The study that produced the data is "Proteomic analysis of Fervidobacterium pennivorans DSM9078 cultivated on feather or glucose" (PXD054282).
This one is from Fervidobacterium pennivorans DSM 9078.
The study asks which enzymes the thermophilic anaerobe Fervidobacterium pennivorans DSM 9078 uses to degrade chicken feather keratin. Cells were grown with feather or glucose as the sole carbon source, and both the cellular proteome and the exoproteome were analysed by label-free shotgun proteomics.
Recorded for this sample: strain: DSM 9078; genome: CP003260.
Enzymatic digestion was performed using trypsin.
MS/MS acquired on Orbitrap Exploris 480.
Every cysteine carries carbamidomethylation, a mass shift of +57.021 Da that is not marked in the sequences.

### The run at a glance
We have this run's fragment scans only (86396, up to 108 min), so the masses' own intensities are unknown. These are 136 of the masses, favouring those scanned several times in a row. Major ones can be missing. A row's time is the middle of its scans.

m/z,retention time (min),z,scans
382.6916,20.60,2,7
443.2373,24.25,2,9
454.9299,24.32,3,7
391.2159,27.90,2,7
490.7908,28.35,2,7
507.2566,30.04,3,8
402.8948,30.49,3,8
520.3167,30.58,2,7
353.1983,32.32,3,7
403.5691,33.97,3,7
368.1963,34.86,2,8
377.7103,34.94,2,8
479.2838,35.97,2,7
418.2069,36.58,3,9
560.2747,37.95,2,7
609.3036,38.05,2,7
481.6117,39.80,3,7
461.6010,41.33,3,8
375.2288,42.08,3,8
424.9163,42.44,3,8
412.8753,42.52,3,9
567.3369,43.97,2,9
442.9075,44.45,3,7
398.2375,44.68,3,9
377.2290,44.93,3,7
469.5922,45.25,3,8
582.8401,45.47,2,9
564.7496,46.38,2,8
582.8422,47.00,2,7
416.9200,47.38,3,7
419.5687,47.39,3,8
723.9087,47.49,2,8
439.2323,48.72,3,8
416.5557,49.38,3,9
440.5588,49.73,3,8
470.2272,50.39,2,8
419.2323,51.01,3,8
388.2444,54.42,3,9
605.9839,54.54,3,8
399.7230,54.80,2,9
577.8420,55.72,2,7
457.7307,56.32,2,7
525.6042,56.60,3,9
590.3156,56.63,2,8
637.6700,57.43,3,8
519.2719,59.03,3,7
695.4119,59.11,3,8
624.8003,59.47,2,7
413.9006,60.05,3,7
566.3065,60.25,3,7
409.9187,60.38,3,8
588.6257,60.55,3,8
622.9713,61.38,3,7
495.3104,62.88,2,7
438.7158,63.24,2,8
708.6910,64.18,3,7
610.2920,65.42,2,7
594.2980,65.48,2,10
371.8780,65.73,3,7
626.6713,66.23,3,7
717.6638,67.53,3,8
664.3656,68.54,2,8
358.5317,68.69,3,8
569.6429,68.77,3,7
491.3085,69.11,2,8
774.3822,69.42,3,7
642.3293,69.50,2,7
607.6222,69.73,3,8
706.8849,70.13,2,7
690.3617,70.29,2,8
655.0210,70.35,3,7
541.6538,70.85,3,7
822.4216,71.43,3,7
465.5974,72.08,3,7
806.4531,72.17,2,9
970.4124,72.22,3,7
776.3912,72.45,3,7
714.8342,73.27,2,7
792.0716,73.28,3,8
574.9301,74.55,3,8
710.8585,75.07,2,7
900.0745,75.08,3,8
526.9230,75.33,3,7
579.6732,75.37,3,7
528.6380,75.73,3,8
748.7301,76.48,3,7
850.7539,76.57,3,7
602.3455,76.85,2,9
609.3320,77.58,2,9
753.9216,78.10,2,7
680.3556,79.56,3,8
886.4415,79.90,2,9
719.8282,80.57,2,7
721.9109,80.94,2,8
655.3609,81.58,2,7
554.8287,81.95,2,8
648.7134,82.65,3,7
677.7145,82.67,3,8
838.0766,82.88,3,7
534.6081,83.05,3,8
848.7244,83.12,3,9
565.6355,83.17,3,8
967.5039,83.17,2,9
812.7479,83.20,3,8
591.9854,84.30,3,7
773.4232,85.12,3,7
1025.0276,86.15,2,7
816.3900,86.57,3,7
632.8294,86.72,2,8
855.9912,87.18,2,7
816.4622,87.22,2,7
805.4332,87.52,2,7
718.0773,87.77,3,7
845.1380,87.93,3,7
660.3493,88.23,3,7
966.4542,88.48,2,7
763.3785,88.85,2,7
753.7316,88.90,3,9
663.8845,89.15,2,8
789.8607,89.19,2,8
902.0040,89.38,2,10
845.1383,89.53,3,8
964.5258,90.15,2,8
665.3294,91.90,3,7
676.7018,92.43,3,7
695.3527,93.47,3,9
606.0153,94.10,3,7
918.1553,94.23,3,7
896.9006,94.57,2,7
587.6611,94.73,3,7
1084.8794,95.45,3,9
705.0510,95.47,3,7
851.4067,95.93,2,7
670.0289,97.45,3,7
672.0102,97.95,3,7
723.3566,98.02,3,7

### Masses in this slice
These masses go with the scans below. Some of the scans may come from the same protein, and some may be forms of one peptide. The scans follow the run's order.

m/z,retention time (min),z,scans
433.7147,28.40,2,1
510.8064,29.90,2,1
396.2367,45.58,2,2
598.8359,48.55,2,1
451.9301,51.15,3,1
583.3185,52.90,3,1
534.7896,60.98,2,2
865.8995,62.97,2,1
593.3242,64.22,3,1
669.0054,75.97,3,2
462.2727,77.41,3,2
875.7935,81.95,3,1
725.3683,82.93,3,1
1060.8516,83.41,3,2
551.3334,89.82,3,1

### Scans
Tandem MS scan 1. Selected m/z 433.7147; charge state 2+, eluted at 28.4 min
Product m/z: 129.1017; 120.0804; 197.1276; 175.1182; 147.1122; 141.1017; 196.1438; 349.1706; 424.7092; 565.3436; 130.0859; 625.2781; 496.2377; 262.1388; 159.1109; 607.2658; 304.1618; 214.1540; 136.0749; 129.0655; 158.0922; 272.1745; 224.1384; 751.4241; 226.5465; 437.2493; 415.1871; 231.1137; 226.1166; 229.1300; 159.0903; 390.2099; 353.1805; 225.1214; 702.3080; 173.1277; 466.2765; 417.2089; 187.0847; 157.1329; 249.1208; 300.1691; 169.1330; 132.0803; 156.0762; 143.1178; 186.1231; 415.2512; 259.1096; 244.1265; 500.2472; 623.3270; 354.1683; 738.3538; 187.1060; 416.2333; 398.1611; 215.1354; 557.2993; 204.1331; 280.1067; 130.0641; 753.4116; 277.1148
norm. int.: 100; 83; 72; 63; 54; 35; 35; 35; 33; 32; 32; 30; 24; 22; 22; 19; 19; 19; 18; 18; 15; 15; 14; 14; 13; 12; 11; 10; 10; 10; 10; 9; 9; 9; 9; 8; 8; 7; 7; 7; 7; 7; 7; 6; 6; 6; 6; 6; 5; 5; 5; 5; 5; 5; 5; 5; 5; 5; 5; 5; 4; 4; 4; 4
Leading candidate: QIEFSDK, probability 99%
Protein: Glycosyl transferase group 1 (Ferpe_1110, H9UCG9)
Peak labels:
imm F: 120.0804
y1-H2O+: 129.1017
y1-NH3+: 130.0859
y1+: 147.1122
a2+: 214.1540
b2-H2O+: 224.1384
b2-NH3+: 225.1214
y2-H2O+: 244.1265
y2+: 262.1388
y3+: 349.1706
b3-H2O+: 353.1805
b3-NH3+: 354.1683
precursor-H2O++: 424.7092
y4+: 496.2377
b4-H2O+: 500.2472
y5-H2O+: 607.2658
y5+: 625.2781
b6-H2O+: 702.3080

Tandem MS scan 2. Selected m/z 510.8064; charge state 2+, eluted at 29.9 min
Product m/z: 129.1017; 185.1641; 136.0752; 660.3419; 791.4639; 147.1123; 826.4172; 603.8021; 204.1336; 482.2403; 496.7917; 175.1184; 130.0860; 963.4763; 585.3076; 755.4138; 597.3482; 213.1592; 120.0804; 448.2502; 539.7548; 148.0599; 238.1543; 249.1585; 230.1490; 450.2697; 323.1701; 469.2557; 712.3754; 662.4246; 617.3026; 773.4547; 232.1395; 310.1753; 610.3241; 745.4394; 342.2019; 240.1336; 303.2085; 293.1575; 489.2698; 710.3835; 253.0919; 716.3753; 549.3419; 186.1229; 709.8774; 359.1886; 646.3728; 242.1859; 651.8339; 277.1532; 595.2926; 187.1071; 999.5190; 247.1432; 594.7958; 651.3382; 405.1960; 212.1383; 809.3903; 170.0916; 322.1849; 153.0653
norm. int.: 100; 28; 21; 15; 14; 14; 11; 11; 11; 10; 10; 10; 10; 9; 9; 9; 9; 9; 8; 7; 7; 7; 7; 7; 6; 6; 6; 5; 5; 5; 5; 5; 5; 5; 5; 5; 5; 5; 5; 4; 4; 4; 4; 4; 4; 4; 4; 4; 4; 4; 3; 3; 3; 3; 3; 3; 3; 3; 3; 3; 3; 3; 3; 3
Leading candidate: TKEIVFVGK, probability 99%
Protein: Glycosyl transferase group 1 (Ferpe_1110, H9UCG9)
Peak labels:
imm F: 120.0804
y1-H2O+: 129.1017
y1-NH3+: 130.0860
y1+: 147.1123
y2-H2O+: 186.1229
y2-NH3+: 187.1071
y2+: 204.1336
b2-H2O+: 212.1383
b2+: 230.1490
b3+: 359.1886
y4+: 450.2697
y5+: 549.3419
y6+: 662.4246
y7-H2O+: 773.4547
y7+: 791.4639
Further peaks fit a co-eluting peptide: LVLKDHNDKFFR/3 at m/z 511.28, with y1+ 175.1184, b2+ 213.1592, y2+ 322.1849, y3+ 469.2557, y4+ 597.3482, y5+ 712.3754, y6+ 826.4172, y7+ 963.4763

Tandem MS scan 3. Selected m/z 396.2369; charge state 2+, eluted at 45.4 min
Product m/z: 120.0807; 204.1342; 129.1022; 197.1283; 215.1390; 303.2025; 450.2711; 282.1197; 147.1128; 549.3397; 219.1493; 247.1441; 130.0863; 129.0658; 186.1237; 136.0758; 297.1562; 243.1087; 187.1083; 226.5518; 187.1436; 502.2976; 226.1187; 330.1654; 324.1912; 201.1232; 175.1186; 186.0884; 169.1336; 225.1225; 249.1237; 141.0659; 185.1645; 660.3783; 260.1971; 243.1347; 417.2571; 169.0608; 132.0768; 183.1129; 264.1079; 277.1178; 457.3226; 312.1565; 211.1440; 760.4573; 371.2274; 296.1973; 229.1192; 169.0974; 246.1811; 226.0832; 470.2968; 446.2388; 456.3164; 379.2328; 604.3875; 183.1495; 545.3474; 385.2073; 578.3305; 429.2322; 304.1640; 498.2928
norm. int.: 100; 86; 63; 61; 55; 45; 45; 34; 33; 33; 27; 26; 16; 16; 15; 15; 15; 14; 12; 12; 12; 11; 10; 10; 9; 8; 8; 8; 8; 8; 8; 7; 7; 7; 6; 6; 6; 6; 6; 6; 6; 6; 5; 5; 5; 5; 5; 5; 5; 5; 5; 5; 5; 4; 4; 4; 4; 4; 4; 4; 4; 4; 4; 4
Compared with scan 2, the neutral mass is about 229.14 Da lighter. The peaks in common include that scan's y1+, y2+, y4+ and y5+.
Leading candidate: EIVFVGK, probability 90%
Protein: Glycosyl transferase group 1 (Ferpe_1110, H9UCG9)
Peak labels:
imm F: 120.0807
y1-H2O+: 129.1022
y1-NH3+: 130.0863
y1+: 147.1128
y2-H2O+: 186.1237
y2-NH3+: 187.1083
y2+: 204.1342
a2+: 215.1390
internal VF-CO: 219.1493
b2-H2O+: 225.1225
b2+: 243.1347
internal VF: 247.1441
y3+: 303.2025
internal FVG: 304.1640
b3-H2O+: 324.1912
y4+: 450.2711
y5+: 549.3397

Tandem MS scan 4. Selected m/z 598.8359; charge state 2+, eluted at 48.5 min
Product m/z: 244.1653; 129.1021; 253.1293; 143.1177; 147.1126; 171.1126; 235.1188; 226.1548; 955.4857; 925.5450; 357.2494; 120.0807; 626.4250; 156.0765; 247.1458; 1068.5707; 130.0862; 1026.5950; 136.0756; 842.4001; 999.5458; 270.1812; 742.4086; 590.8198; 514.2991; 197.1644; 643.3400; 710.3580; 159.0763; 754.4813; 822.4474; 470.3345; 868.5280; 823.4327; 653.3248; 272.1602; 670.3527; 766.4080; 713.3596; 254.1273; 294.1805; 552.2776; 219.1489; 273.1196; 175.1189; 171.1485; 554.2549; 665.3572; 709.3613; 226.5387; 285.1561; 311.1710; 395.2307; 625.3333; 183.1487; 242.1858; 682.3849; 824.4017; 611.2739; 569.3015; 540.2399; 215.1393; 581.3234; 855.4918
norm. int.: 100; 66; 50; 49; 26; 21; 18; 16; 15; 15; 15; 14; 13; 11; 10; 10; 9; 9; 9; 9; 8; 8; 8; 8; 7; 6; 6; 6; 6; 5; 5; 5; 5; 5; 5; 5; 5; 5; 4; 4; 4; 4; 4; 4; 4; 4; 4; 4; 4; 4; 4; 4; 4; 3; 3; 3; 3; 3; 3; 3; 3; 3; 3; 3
Leading candidate: KLIENGFTFK, probability 99%
Protein: Glycosyl transferase group 1 (Ferpe_1110, H9UCG9)
Peak labels:
imm F: 120.0807
y1-H2O+: 129.1021
y1-NH3+: 130.0862
y1+: 147.1126
b2+: 242.1858
y2+: 294.1805
y3+: 395.2307
b5-NH3+: 581.3234
y6+: 713.3596
y7+: 842.4001
y8+: 955.4857
y9+: 1068.5707
Further peaks fit a co-eluting peptide: GLTGNQGVIIPK/2 at m/z 598.85, with b2+ 171.1126, y2+ 244.1653, b3+ 272.1602, y3+ 357.2494, y4+ 470.3345, y6+ 626.4250, y7+ 754.4813, y8+ 868.5280, y9+ 925.5450, y10+ 1026.5950

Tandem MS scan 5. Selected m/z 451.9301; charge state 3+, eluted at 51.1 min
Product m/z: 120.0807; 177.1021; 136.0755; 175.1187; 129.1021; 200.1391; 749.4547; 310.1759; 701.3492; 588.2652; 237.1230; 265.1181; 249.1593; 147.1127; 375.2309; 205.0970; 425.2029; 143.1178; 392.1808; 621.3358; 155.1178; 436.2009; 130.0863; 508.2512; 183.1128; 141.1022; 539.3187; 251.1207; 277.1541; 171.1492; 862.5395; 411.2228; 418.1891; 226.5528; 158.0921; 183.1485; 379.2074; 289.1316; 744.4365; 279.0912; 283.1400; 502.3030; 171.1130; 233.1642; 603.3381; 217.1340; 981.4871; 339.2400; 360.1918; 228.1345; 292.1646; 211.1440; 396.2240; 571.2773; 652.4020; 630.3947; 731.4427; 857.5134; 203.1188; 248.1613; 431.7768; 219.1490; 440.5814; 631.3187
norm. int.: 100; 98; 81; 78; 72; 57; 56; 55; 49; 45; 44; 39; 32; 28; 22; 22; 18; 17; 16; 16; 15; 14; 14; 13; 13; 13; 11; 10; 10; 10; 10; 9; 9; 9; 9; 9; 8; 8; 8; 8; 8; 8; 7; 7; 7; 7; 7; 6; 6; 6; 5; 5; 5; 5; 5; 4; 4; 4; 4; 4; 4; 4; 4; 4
Leading candidate: NITYIPIKYTK, probability 99%
Protein: Glycosyl transferase group 1 (Ferpe_1110, H9UCG9)
Peak labels:
y1-H2O+: 129.1021
y1-NH3+: 130.0863
imm Y: 136.0755
y1+: 147.1127
a2+: 200.1391
b2+: 228.1345
y2+: 248.1613
internal PIK: 339.2400
y6++: 375.2309
y3+: 411.2228
y7++: 431.7768
internal PIKY: 502.3030
y4+: 539.3187
y5+: 652.4020
y6-H2O+: 731.4427
y6+: 749.4547
y7+: 862.5395

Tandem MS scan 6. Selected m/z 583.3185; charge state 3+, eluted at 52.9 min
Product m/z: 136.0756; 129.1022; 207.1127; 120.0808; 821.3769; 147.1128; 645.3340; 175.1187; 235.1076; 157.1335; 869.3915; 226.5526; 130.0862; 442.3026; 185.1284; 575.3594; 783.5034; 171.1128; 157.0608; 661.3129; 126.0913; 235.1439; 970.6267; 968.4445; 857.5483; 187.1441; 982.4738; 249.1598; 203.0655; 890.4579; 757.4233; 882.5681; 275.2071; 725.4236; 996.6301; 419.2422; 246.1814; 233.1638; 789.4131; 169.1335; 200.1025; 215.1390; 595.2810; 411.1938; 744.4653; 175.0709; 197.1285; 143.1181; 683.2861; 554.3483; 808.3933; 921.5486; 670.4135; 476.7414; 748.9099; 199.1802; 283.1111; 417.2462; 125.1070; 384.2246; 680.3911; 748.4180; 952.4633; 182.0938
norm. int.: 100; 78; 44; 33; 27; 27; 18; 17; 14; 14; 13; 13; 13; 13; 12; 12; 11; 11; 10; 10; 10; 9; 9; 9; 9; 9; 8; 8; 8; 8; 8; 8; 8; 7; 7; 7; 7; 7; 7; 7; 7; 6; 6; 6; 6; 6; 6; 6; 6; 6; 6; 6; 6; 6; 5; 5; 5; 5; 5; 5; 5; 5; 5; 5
Leading candidate: AYENYHLLIENIKK, probability 99%
Protein: Glycosyl transferase group 1 (Ferpe_1110, H9UCG9)
Peak labels:
y1-H2O+: 129.1022
y1-NH3+: 130.0862
imm Y: 136.0756
y1+: 147.1128
a2+: 207.1127
b2+: 235.1076
y2+: 275.2071
y9++: 554.3483
y6+: 744.4653
y12-H2O++: 748.4180
y12-NH3++: 748.9099
y12++: 757.4233
y7+: 857.5483
y8+: 970.6267

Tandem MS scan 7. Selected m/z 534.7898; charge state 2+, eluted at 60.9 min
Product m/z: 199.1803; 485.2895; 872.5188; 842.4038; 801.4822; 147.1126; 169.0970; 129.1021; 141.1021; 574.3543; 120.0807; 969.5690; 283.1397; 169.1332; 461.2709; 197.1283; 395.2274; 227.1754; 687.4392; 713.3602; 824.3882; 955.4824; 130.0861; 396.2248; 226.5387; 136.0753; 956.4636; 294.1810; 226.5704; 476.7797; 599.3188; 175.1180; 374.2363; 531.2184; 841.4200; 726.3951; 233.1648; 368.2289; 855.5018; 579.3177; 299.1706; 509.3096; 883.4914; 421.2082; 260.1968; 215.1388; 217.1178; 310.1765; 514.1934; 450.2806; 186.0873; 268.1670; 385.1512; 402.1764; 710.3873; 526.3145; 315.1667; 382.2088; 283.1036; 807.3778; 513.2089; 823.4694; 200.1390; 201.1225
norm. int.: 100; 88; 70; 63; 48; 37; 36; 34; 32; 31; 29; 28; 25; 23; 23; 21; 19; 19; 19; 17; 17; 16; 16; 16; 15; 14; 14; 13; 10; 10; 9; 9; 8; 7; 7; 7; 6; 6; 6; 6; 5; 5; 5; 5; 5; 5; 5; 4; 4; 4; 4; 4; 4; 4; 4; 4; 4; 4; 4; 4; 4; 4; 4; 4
Relative to scan 4, the neutral mass is about 128.09 Da lighter. Recurring here: scan 4's y1+, y2+, y3+, y6+, y7+ and y8+.
Leading candidate: LIENGFTFK, probability 99%
Protein: Glycosyl transferase group 1 (Ferpe_1110, H9UCG9)
Peak labels:
imm F: 120.0807
y1-H2O+: 129.1021
y1-NH3+: 130.0861
y1+: 147.1126
a2+: 199.1803
b2+: 227.1754
y2+: 294.1810
y3+: 395.2274
y5+: 599.3188
y6+: 713.3602
y7-H2O+: 824.3882
y7+: 842.4038
y8+: 955.4824
Further peaks fit a co-eluting peptide: VPANLLSNLK/2 at m/z 534.82, with b2+ 197.1283, y2+ 260.1968, b3+ 268.1670, y3+ 374.2363, b4+ 382.2088, y4+ 461.2709, y5+ 574.3543, y6+ 687.4392, y7+ 801.4822, y8+ 872.5188, y9+ 969.5690

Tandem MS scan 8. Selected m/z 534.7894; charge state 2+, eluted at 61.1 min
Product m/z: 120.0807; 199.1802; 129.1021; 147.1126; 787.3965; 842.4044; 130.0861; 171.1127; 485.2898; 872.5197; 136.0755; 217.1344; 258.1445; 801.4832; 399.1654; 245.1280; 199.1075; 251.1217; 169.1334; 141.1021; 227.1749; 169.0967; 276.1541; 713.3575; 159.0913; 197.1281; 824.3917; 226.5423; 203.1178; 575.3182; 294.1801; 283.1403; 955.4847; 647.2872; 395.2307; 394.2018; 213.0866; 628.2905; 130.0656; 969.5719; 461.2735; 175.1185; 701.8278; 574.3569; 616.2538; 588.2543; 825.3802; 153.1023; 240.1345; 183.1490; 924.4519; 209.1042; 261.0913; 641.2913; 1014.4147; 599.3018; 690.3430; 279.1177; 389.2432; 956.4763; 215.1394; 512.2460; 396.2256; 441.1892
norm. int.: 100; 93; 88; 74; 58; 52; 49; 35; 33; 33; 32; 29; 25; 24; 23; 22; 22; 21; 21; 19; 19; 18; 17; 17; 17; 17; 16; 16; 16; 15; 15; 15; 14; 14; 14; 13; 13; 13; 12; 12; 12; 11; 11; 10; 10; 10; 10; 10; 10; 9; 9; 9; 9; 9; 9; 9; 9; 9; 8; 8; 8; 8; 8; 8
The same precursor as scan 7 and at about the same time. Recurring here: scan 7's b2+, y1+, y2+, y3+, y6+, y7+ and y8+.
Leading candidate: LIENGFTFK, probability 99%
Protein: Glycosyl transferase group 1 (Ferpe_1110, H9UCG9)
Peak labels:
imm F: 120.0807
y1-H2O+: 129.1021
y1-NH3+: 130.0861
y1+: 147.1126
a2+: 199.1802
b2+: 227.1749
y2+: 294.1801
y3+: 395.2307
y6+: 713.3575
y7-H2O+: 824.3917
y7-NH3+: 825.3802
y7+: 842.4044
y8+: 955.4847
Further peaks fit a co-eluting peptide: TPFMEAHPDWIEK/3 at m/z 534.25, with b2+ 199.1075, y2+ 276.1541, y4+ 575.3182, y5+ 690.3430, y6+ 787.3965, y7+ 924.4519

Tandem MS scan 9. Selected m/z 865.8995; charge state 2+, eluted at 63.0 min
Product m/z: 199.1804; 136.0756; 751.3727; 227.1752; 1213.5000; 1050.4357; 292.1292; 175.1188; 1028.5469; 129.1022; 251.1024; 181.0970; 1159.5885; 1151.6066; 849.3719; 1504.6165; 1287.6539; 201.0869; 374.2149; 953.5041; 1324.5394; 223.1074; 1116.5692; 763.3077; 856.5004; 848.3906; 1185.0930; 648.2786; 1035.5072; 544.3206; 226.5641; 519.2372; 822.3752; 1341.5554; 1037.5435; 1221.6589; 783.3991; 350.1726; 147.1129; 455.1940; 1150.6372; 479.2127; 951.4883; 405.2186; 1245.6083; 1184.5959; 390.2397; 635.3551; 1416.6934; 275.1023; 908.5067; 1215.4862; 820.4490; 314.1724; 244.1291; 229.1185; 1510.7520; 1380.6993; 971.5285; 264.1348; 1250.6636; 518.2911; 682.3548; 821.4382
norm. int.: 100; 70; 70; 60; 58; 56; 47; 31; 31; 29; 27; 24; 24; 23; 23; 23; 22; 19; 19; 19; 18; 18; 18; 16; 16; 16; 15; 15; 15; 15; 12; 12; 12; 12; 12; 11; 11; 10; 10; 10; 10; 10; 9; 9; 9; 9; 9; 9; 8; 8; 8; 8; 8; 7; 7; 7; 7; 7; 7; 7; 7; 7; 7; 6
Leading candidate: IIYQYWTDENEEK, probability 99%
Protein: Glycosyl transferase group 1 (Ferpe_1110, H9UCG9)
Peak labels:
y1-H2O+: 129.1022
imm Y: 136.0756
y1+: 147.1129
a2+: 199.1804
b2+: 227.1752
b3+: 390.2397
internal YQY: 455.1940
b4+: 518.2911
y4+: 519.2372
y5+: 648.2786
y6+: 763.3077
y8+: 1050.4357
y9+: 1213.5000
y10-NH3+: 1324.5394
y10+: 1341.5554
y11+: 1504.6165
Further peaks fit a co-eluting peptide: AEIEGAMGDAQIGLQAR/2 at m/z 865.43, with y1+ 175.1188, b2+ 201.0869, b3+ 314.1724, y3+ 374.2149, y5+ 544.3206, y8+ 856.5004, y9+ 971.5285, y10+ 1028.5469, y11+ 1159.5885, y14+ 1416.6934

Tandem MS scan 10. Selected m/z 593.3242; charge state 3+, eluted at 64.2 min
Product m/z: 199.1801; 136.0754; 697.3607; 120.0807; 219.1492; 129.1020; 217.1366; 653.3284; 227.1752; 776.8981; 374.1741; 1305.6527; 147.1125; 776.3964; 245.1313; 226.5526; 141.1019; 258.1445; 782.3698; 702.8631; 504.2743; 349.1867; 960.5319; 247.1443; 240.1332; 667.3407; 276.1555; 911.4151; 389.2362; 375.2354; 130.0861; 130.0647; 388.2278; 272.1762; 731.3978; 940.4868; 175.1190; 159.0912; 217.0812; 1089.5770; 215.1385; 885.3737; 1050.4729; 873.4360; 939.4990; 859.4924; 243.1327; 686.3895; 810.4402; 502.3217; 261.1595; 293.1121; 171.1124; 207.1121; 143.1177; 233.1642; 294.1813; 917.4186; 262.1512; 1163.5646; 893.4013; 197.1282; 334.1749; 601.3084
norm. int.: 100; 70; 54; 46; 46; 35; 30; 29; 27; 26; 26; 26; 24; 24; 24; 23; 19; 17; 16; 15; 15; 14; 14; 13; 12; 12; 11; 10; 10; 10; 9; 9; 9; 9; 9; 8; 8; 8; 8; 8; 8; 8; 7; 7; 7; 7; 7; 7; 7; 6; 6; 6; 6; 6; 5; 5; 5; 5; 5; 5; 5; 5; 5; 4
Leading candidate: LIFVSEETKNDILEK, probability 99%
Protein: Glycosyl transferase group 1 (Ferpe_1110, H9UCG9)
Peak labels:
imm F: 120.0807
y1-H2O+: 129.1020
y1-NH3+: 130.0861
y1+: 147.1125
a2+: 199.1801
b2+: 227.1752
y2-H2O+: 258.1445
y2+: 276.1555
internal FVS: 334.1749
y3+: 389.2362
y4+: 502.3217
y11++: 653.3284
y12++: 702.8631
y6+: 731.3978
y13++: 776.3964
y13++ isotope: 776.8981
y7+: 859.4924
y8+: 960.5319
y9+: 1089.5770
y11+: 1305.6527
Further peaks fit a co-eluting peptide: MLEIPPDVGGR/2 at m/z 592.31, with y1+ 175.1190, b2+ 245.1313, b3+ 374.1741, y4+ 388.2278, y7+ 697.3607, y8+ 810.4402

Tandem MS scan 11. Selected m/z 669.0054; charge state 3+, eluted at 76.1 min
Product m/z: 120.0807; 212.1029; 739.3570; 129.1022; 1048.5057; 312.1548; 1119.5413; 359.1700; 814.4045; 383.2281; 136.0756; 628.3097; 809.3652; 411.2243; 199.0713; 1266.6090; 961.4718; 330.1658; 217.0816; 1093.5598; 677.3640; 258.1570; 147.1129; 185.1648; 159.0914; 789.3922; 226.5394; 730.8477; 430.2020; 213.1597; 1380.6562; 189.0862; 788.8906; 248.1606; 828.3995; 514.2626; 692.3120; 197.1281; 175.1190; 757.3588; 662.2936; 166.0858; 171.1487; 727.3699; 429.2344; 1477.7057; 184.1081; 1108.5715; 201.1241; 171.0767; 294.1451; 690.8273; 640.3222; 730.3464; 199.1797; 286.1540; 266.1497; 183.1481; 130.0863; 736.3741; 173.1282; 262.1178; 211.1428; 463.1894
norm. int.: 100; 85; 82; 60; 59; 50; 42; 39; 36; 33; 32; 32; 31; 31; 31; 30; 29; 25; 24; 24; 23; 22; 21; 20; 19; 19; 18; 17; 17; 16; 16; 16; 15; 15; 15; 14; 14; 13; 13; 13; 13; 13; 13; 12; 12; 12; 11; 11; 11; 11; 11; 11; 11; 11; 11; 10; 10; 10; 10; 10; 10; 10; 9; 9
Leading candidate: ESLVVPNFASFSVNHETK, probability 99%
Protein: Glycosyl transferase group 1 (Ferpe_1110, H9UCG9)
Peak labels:
imm F: 120.0807
y1-H2O+: 129.1022
y1-NH3+: 130.0863
y1+: 147.1129
internal SL-CO: 173.1282
internal PN-CO: 184.1081
internal LV-CO: 185.1648
a2+: 189.0862
internal VP: 197.1281
b2-H2O+: 199.0713
internal SL: 201.1241
internal PN: 212.1029
internal LV: 213.1597
b2+: 217.0816
y2+: 248.1606
internal NF: 262.1178
b3-H2O+: 312.1548
b3+: 330.1658
internal PNF: 359.1700
b4-H2O+: 411.2243
b4+: 429.2344
y4+: 514.2626
y5+: 628.3097
y12++: 690.8273
y6+: 727.3699
y13-H2O++: 730.3464
y13-NH3++: 730.8477
y13++: 739.3570
y14++: 788.8906
y14++ isotope: 789.3922
y7+: 814.4045
y8+: 961.4718
y9+: 1048.5057
y10+: 1119.5413
y11+: 1266.6090
y12+: 1380.6562
y13+: 1477.7057

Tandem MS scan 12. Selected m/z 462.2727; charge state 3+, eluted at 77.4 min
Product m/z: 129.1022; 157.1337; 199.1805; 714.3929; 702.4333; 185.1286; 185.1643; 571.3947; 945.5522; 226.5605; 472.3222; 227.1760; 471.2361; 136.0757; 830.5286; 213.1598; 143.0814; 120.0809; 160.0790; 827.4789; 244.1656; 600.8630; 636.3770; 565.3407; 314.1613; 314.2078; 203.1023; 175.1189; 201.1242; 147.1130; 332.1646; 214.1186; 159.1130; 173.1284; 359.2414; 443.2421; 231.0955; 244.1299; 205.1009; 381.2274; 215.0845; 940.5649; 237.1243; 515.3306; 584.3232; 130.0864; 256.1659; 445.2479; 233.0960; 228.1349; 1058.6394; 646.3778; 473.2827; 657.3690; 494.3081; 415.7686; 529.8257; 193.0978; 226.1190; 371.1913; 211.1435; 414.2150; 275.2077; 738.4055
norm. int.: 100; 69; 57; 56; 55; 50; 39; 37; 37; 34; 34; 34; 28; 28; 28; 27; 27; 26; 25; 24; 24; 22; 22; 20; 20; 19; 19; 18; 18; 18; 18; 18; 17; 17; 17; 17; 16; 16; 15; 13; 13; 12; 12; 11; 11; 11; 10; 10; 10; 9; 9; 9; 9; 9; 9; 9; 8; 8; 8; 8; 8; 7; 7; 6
Leading candidate: MTVLLIGYLHPK, probability 99%
Protein: Glycosyl transferase group 1 (Ferpe_1110, H9UCG9)
Peak labels:
y1-H2O+: 129.1022
y1-NH3+: 130.0864
imm Y: 136.0757
y1+: 147.1130
a2+: 205.1009
b2-H2O+: 215.0845
b2+: 233.0960
y2+: 244.1656
b3+: 332.1646
y3+: 381.2274
b4+: 445.2479
y4+: 494.3081
y5+: 657.3690
y6+: 714.3929
y7+: 827.4789
y8+: 940.5649
Further peaks fit a co-eluting peptide: LAAALDKMVLALR/3 at m/z 462.28, with y1+ 175.1189, b2+ 185.1286, b3+ 256.1659, y3+ 359.2414, y4+ 472.3222, y5+ 571.3947, y6+ 702.4333, y7+ 830.5286, y8+ 945.5522, y9+ 1058.6394

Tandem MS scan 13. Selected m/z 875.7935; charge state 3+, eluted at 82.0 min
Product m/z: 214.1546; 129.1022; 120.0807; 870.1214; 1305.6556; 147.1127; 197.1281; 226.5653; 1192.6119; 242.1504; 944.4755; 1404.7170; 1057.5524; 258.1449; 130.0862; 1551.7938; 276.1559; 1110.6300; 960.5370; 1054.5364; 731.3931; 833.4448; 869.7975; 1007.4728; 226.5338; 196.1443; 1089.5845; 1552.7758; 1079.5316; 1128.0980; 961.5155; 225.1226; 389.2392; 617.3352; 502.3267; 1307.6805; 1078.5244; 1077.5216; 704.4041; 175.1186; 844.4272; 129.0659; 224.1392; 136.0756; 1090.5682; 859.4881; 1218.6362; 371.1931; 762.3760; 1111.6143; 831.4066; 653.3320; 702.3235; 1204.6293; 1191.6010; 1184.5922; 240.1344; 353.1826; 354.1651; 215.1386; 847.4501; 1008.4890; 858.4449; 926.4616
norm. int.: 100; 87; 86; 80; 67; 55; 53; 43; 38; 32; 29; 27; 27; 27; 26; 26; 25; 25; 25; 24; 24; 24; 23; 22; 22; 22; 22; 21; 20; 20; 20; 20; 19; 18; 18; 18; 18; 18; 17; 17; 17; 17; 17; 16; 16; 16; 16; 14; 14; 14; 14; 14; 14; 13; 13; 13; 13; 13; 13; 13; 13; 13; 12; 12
Against scan 10, this peptide measures about 847.41 Da heavier. The peaks in common include that scan's y3+, y4+, y6+, y7+, y8+, y9+, y11+ and y11++.
Leading candidate: QIEFSDKLIFVSEETKNDILEK, probability 99%
Protein: Glycosyl transferase group 1 (Ferpe_1110, H9UCG9)
Peak labels:
imm F: 120.0807
y1-H2O+: 129.1022
y1-NH3+: 130.0862
y1+: 147.1127
a2+: 214.1546
b2-H2O+: 224.1392
b2-NH3+: 225.1226
b2+: 242.1504
y2-H2O+: 258.1449
y2+: 276.1559
b3-H2O+: 353.1826
b3-NH3+: 354.1651
b3+: 371.1931
y3+: 389.2392
y4+: 502.3267
y11++: 653.3320
y6+: 731.3931
y7+: 859.4881
precursor-H2O+++: 869.7975
precursor-NH3+++: 870.1214
b8-NH3+: 944.4755
y8+: 960.5370
b9-NH3+: 1057.5524
y9+: 1089.5845
y19++: 1128.0980
y20++: 1192.6119
b10-NH3+: 1204.6293
y10+: 1218.6362
y11+: 1305.6556
y12+: 1404.7170
y13+: 1551.7938

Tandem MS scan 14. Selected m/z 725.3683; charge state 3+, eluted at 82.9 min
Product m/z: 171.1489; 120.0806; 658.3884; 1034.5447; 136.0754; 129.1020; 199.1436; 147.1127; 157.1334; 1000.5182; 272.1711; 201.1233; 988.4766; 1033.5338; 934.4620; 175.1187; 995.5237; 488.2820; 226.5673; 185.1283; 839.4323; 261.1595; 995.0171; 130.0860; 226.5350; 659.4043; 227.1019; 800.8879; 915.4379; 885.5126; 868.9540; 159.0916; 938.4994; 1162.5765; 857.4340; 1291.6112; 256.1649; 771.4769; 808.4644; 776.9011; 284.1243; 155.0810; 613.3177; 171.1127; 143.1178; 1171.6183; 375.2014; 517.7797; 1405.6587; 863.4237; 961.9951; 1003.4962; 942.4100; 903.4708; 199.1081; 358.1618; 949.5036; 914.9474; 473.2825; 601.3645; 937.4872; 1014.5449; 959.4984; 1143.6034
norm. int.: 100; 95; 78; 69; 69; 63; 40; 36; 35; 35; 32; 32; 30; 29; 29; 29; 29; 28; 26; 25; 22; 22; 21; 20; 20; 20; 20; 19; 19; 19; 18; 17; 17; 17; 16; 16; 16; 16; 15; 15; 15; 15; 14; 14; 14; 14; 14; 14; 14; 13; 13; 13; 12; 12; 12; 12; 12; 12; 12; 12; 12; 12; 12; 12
Leading candidate: VVFDIHEYHPESFLNSLK, probability 99%
Protein: Glycosyl transferase group 1 (Ferpe_1110, H9UCG9)
Peak labels:
imm F: 120.0806
y1-H2O+: 129.1020
y1-NH3+: 130.0860
imm Y: 136.0754
y1+: 147.1127
a2+: 171.1489
b2+: 199.1436
internal FLN: 375.2014
y9++: 517.7797
b13++: 800.8879
y7+: 808.4644
b14++: 857.4340
y15++: 914.9474
y8+: 937.4872
y16++: 988.4766
b8+: 1003.4962
y9+: 1034.5447
y10+: 1171.6183

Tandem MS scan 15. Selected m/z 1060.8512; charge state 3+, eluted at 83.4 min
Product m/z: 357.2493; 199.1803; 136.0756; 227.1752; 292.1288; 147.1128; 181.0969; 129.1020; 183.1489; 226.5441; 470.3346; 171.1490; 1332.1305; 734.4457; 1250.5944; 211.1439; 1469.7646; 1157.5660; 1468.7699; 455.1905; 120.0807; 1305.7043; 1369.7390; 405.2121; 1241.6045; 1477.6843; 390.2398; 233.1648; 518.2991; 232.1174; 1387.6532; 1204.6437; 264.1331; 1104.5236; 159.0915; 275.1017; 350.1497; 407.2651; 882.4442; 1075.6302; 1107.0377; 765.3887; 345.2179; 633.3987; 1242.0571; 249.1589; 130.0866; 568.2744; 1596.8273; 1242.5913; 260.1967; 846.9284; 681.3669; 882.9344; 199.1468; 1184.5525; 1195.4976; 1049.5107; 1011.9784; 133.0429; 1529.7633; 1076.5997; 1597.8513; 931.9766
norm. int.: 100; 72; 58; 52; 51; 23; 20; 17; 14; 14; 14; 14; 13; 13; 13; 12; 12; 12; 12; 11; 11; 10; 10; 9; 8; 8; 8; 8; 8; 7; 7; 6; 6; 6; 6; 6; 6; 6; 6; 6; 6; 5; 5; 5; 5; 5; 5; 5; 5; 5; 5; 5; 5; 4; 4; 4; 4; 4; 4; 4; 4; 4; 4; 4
Compared with scan 9, the neutral mass is about 1449.75 Da heavier. Shared peaks include that scan's b2+, b3+, b4+ and y1+.
Leading candidate: IIYQYWTDENEEKYTENNITYIPIK, probability 99%
Protein: Glycosyl transferase group 1 (Ferpe_1110, H9UCG9)
Peak labels:
y1-H2O+: 129.1020
y1-NH3+: 130.0866
imm Y: 136.0756
y1+: 147.1128
imm W: 159.0915
internal IP-CO: 183.1489
a2+: 199.1803
internal IP: 211.1439
b2+: 227.1752
y2+: 260.1967
internal YQ-CO: 264.1331
internal YQ: 292.1288
internal YW: 350.1497
y3+: 357.2493
b3+: 390.2398
internal IYQ: 405.2121
internal YQY: 455.1905
y4+: 470.3346
b4+: 518.2991
internal IYQY: 568.2744
y5+: 633.3987
b5+: 681.3669
y6+: 734.4457
y17++: 1049.5107
y18++: 1107.0377
y19++: 1157.5660
y10+: 1204.6437
y20-H2O++: 1241.6045
y20++: 1250.5944
y11+: 1305.7043
y21++: 1332.1305
y22-NH3++: 1387.6532
y12+: 1468.7699
y12+ isotope: 1469.7646
y23++: 1477.6843

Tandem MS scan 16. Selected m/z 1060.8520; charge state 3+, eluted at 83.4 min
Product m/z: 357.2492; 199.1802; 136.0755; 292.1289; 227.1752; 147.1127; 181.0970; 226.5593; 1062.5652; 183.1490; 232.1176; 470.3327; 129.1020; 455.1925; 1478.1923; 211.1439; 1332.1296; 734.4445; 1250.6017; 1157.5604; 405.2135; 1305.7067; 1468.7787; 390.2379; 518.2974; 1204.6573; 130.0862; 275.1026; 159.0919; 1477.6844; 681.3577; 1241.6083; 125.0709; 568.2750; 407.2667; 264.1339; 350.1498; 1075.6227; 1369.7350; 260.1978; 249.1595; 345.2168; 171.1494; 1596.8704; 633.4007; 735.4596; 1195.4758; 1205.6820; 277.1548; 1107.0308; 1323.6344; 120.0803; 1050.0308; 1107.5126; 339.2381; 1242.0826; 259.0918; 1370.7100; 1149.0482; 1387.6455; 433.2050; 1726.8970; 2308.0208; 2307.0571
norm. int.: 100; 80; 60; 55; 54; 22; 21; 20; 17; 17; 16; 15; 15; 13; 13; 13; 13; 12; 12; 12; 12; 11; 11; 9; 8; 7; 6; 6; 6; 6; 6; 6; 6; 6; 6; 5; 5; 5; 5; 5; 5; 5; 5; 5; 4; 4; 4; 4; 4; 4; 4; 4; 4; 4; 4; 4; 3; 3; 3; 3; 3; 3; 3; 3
Same precursor as scan 15 and at about the same time. Recurring here: scan 15's y10+, y11+, y12+, y18++, y19++, y20++, y21++ and y23++.
Leading candidate: IIYQYWTDENEEKYTENNITYIPIK, probability 99%
Protein: Glycosyl transferase group 1 (Ferpe_1110, H9UCG9)
Peak labels:
y1-H2O+: 129.1020
y1-NH3+: 130.0862
imm Y: 136.0755
y1+: 147.1127
imm W: 159.0919
internal IP-CO: 183.1490
a2+: 199.1802
internal IP: 211.1439
b2+: 227.1752
internal IY-CO: 249.1595
internal EE: 259.0918
y2+: 260.1978
internal YQ-CO: 264.1339
internal IY: 277.1548
internal YQ: 292.1289
y3-H2O+: 339.2381
internal YW: 350.1498
y3+: 357.2492
b3+: 390.2379
internal IYQ: 405.2135
internal YQY: 455.1925
y4+: 470.3327
b4+: 518.2974
internal IYQY: 568.2750
y5+: 633.4007
b5+: 681.3577
y6+: 734.4445
y9+: 1075.6227
y18++: 1107.0308
y19-NH3++: 1149.0482
y19++: 1157.5604
y10+: 1204.6573
y20-H2O++: 1241.6083
y20-NH3++: 1242.0826
y20++: 1250.6017
y11+: 1305.7067
y21-NH3++: 1323.6344
y21++: 1332.1296
y22-NH3++: 1387.6455
y12+: 1468.7787
y23++: 1477.6844
y23++ isotope: 1478.1923
y13+: 1596.8704

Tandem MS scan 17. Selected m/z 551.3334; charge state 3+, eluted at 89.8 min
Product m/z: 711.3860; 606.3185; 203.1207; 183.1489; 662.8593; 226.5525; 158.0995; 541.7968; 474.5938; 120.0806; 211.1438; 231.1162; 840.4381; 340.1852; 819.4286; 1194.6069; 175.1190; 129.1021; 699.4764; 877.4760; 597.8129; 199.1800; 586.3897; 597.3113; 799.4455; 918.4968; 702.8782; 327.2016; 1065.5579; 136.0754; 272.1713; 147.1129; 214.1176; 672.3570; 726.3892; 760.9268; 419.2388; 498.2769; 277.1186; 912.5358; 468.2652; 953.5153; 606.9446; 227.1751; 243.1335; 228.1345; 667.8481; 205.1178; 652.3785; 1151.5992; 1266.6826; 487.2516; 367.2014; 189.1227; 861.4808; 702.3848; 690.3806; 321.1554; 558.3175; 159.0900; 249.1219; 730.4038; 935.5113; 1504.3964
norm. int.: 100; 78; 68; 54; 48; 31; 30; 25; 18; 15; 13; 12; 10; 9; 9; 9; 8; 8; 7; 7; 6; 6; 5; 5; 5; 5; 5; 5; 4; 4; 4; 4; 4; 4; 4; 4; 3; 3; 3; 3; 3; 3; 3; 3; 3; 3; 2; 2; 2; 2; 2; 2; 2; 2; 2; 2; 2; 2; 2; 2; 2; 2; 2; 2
Leading candidate: NRINLDNIIVNIIK, probability 90%
Protein: Glycosyl transferase group 1 (Ferpe_1110, H9UCG9)
Peak labels:
y1-H2O+: 129.1021
y1+: 147.1129
b4+: 498.2769
y5+: 586.3897
y6+: 699.4764
b6+: 726.3892
b7+: 840.4381
b8-H2O+: 935.5113
b8+: 953.5153

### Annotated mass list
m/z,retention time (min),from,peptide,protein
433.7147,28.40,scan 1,QIEFSDK,Glycosyl transferase group 1 (H9UCG9)
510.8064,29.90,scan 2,TKEIVFVGK,Glycosyl transferase group 1 (H9UCG9)
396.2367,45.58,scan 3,EIVFVGK,Glycosyl transferase group 1 (H9UCG9)
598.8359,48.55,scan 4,KLIENGFTFK,Glycosyl transferase group 1 (H9UCG9)
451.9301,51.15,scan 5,NITYIPIKYTK,Glycosyl transferase group 1 (H9UCG9)
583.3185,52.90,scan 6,AYENYHLLIENIKK,Glycosyl transferase group 1 (H9UCG9)
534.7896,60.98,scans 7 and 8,LIENGFTFK,Glycosyl transferase group 1 (H9UCG9)
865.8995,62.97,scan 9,IIYQYWTDENEEK,Glycosyl transferase group 1 (H9UCG9)
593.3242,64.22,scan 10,LIFVSEETKNDILEK,Glycosyl transferase group 1 (H9UCG9)
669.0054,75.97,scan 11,ESLVVPNFASFSVNHETK,Glycosyl transferase group 1 (H9UCG9)
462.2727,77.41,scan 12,MTVLLIGYLHPK,Glycosyl transferase group 1 (H9UCG9)
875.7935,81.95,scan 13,QIEFSDKLIFVSEETKNDILEK,Glycosyl transferase group 1 (H9UCG9)
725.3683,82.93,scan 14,VVFDIHEYHPESFLNSLK,Glycosyl transferase group 1 (H9UCG9)
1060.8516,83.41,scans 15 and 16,IIYQYWTDENEEKYTENNITYIPIK,Glycosyl transferase group 1 (H9UCG9)
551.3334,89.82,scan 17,NRINLDNIIVNIIK,Glycosyl transferase group 1 (H9UCG9)

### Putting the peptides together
- Scans 1, 2, 3, 4, 5, 6, 7, 8, 9, 10, 11, 12, 13, 14, 15, 16 and 17: 15 peptides of Glycosyl transferase group 1 (Ferpe_1110, H9UCG9). These scans cover residues 1-12, 30-57, 69-82, 113-130, 148-169, 175-201, 215-224 and 329-342 of its 363 residues.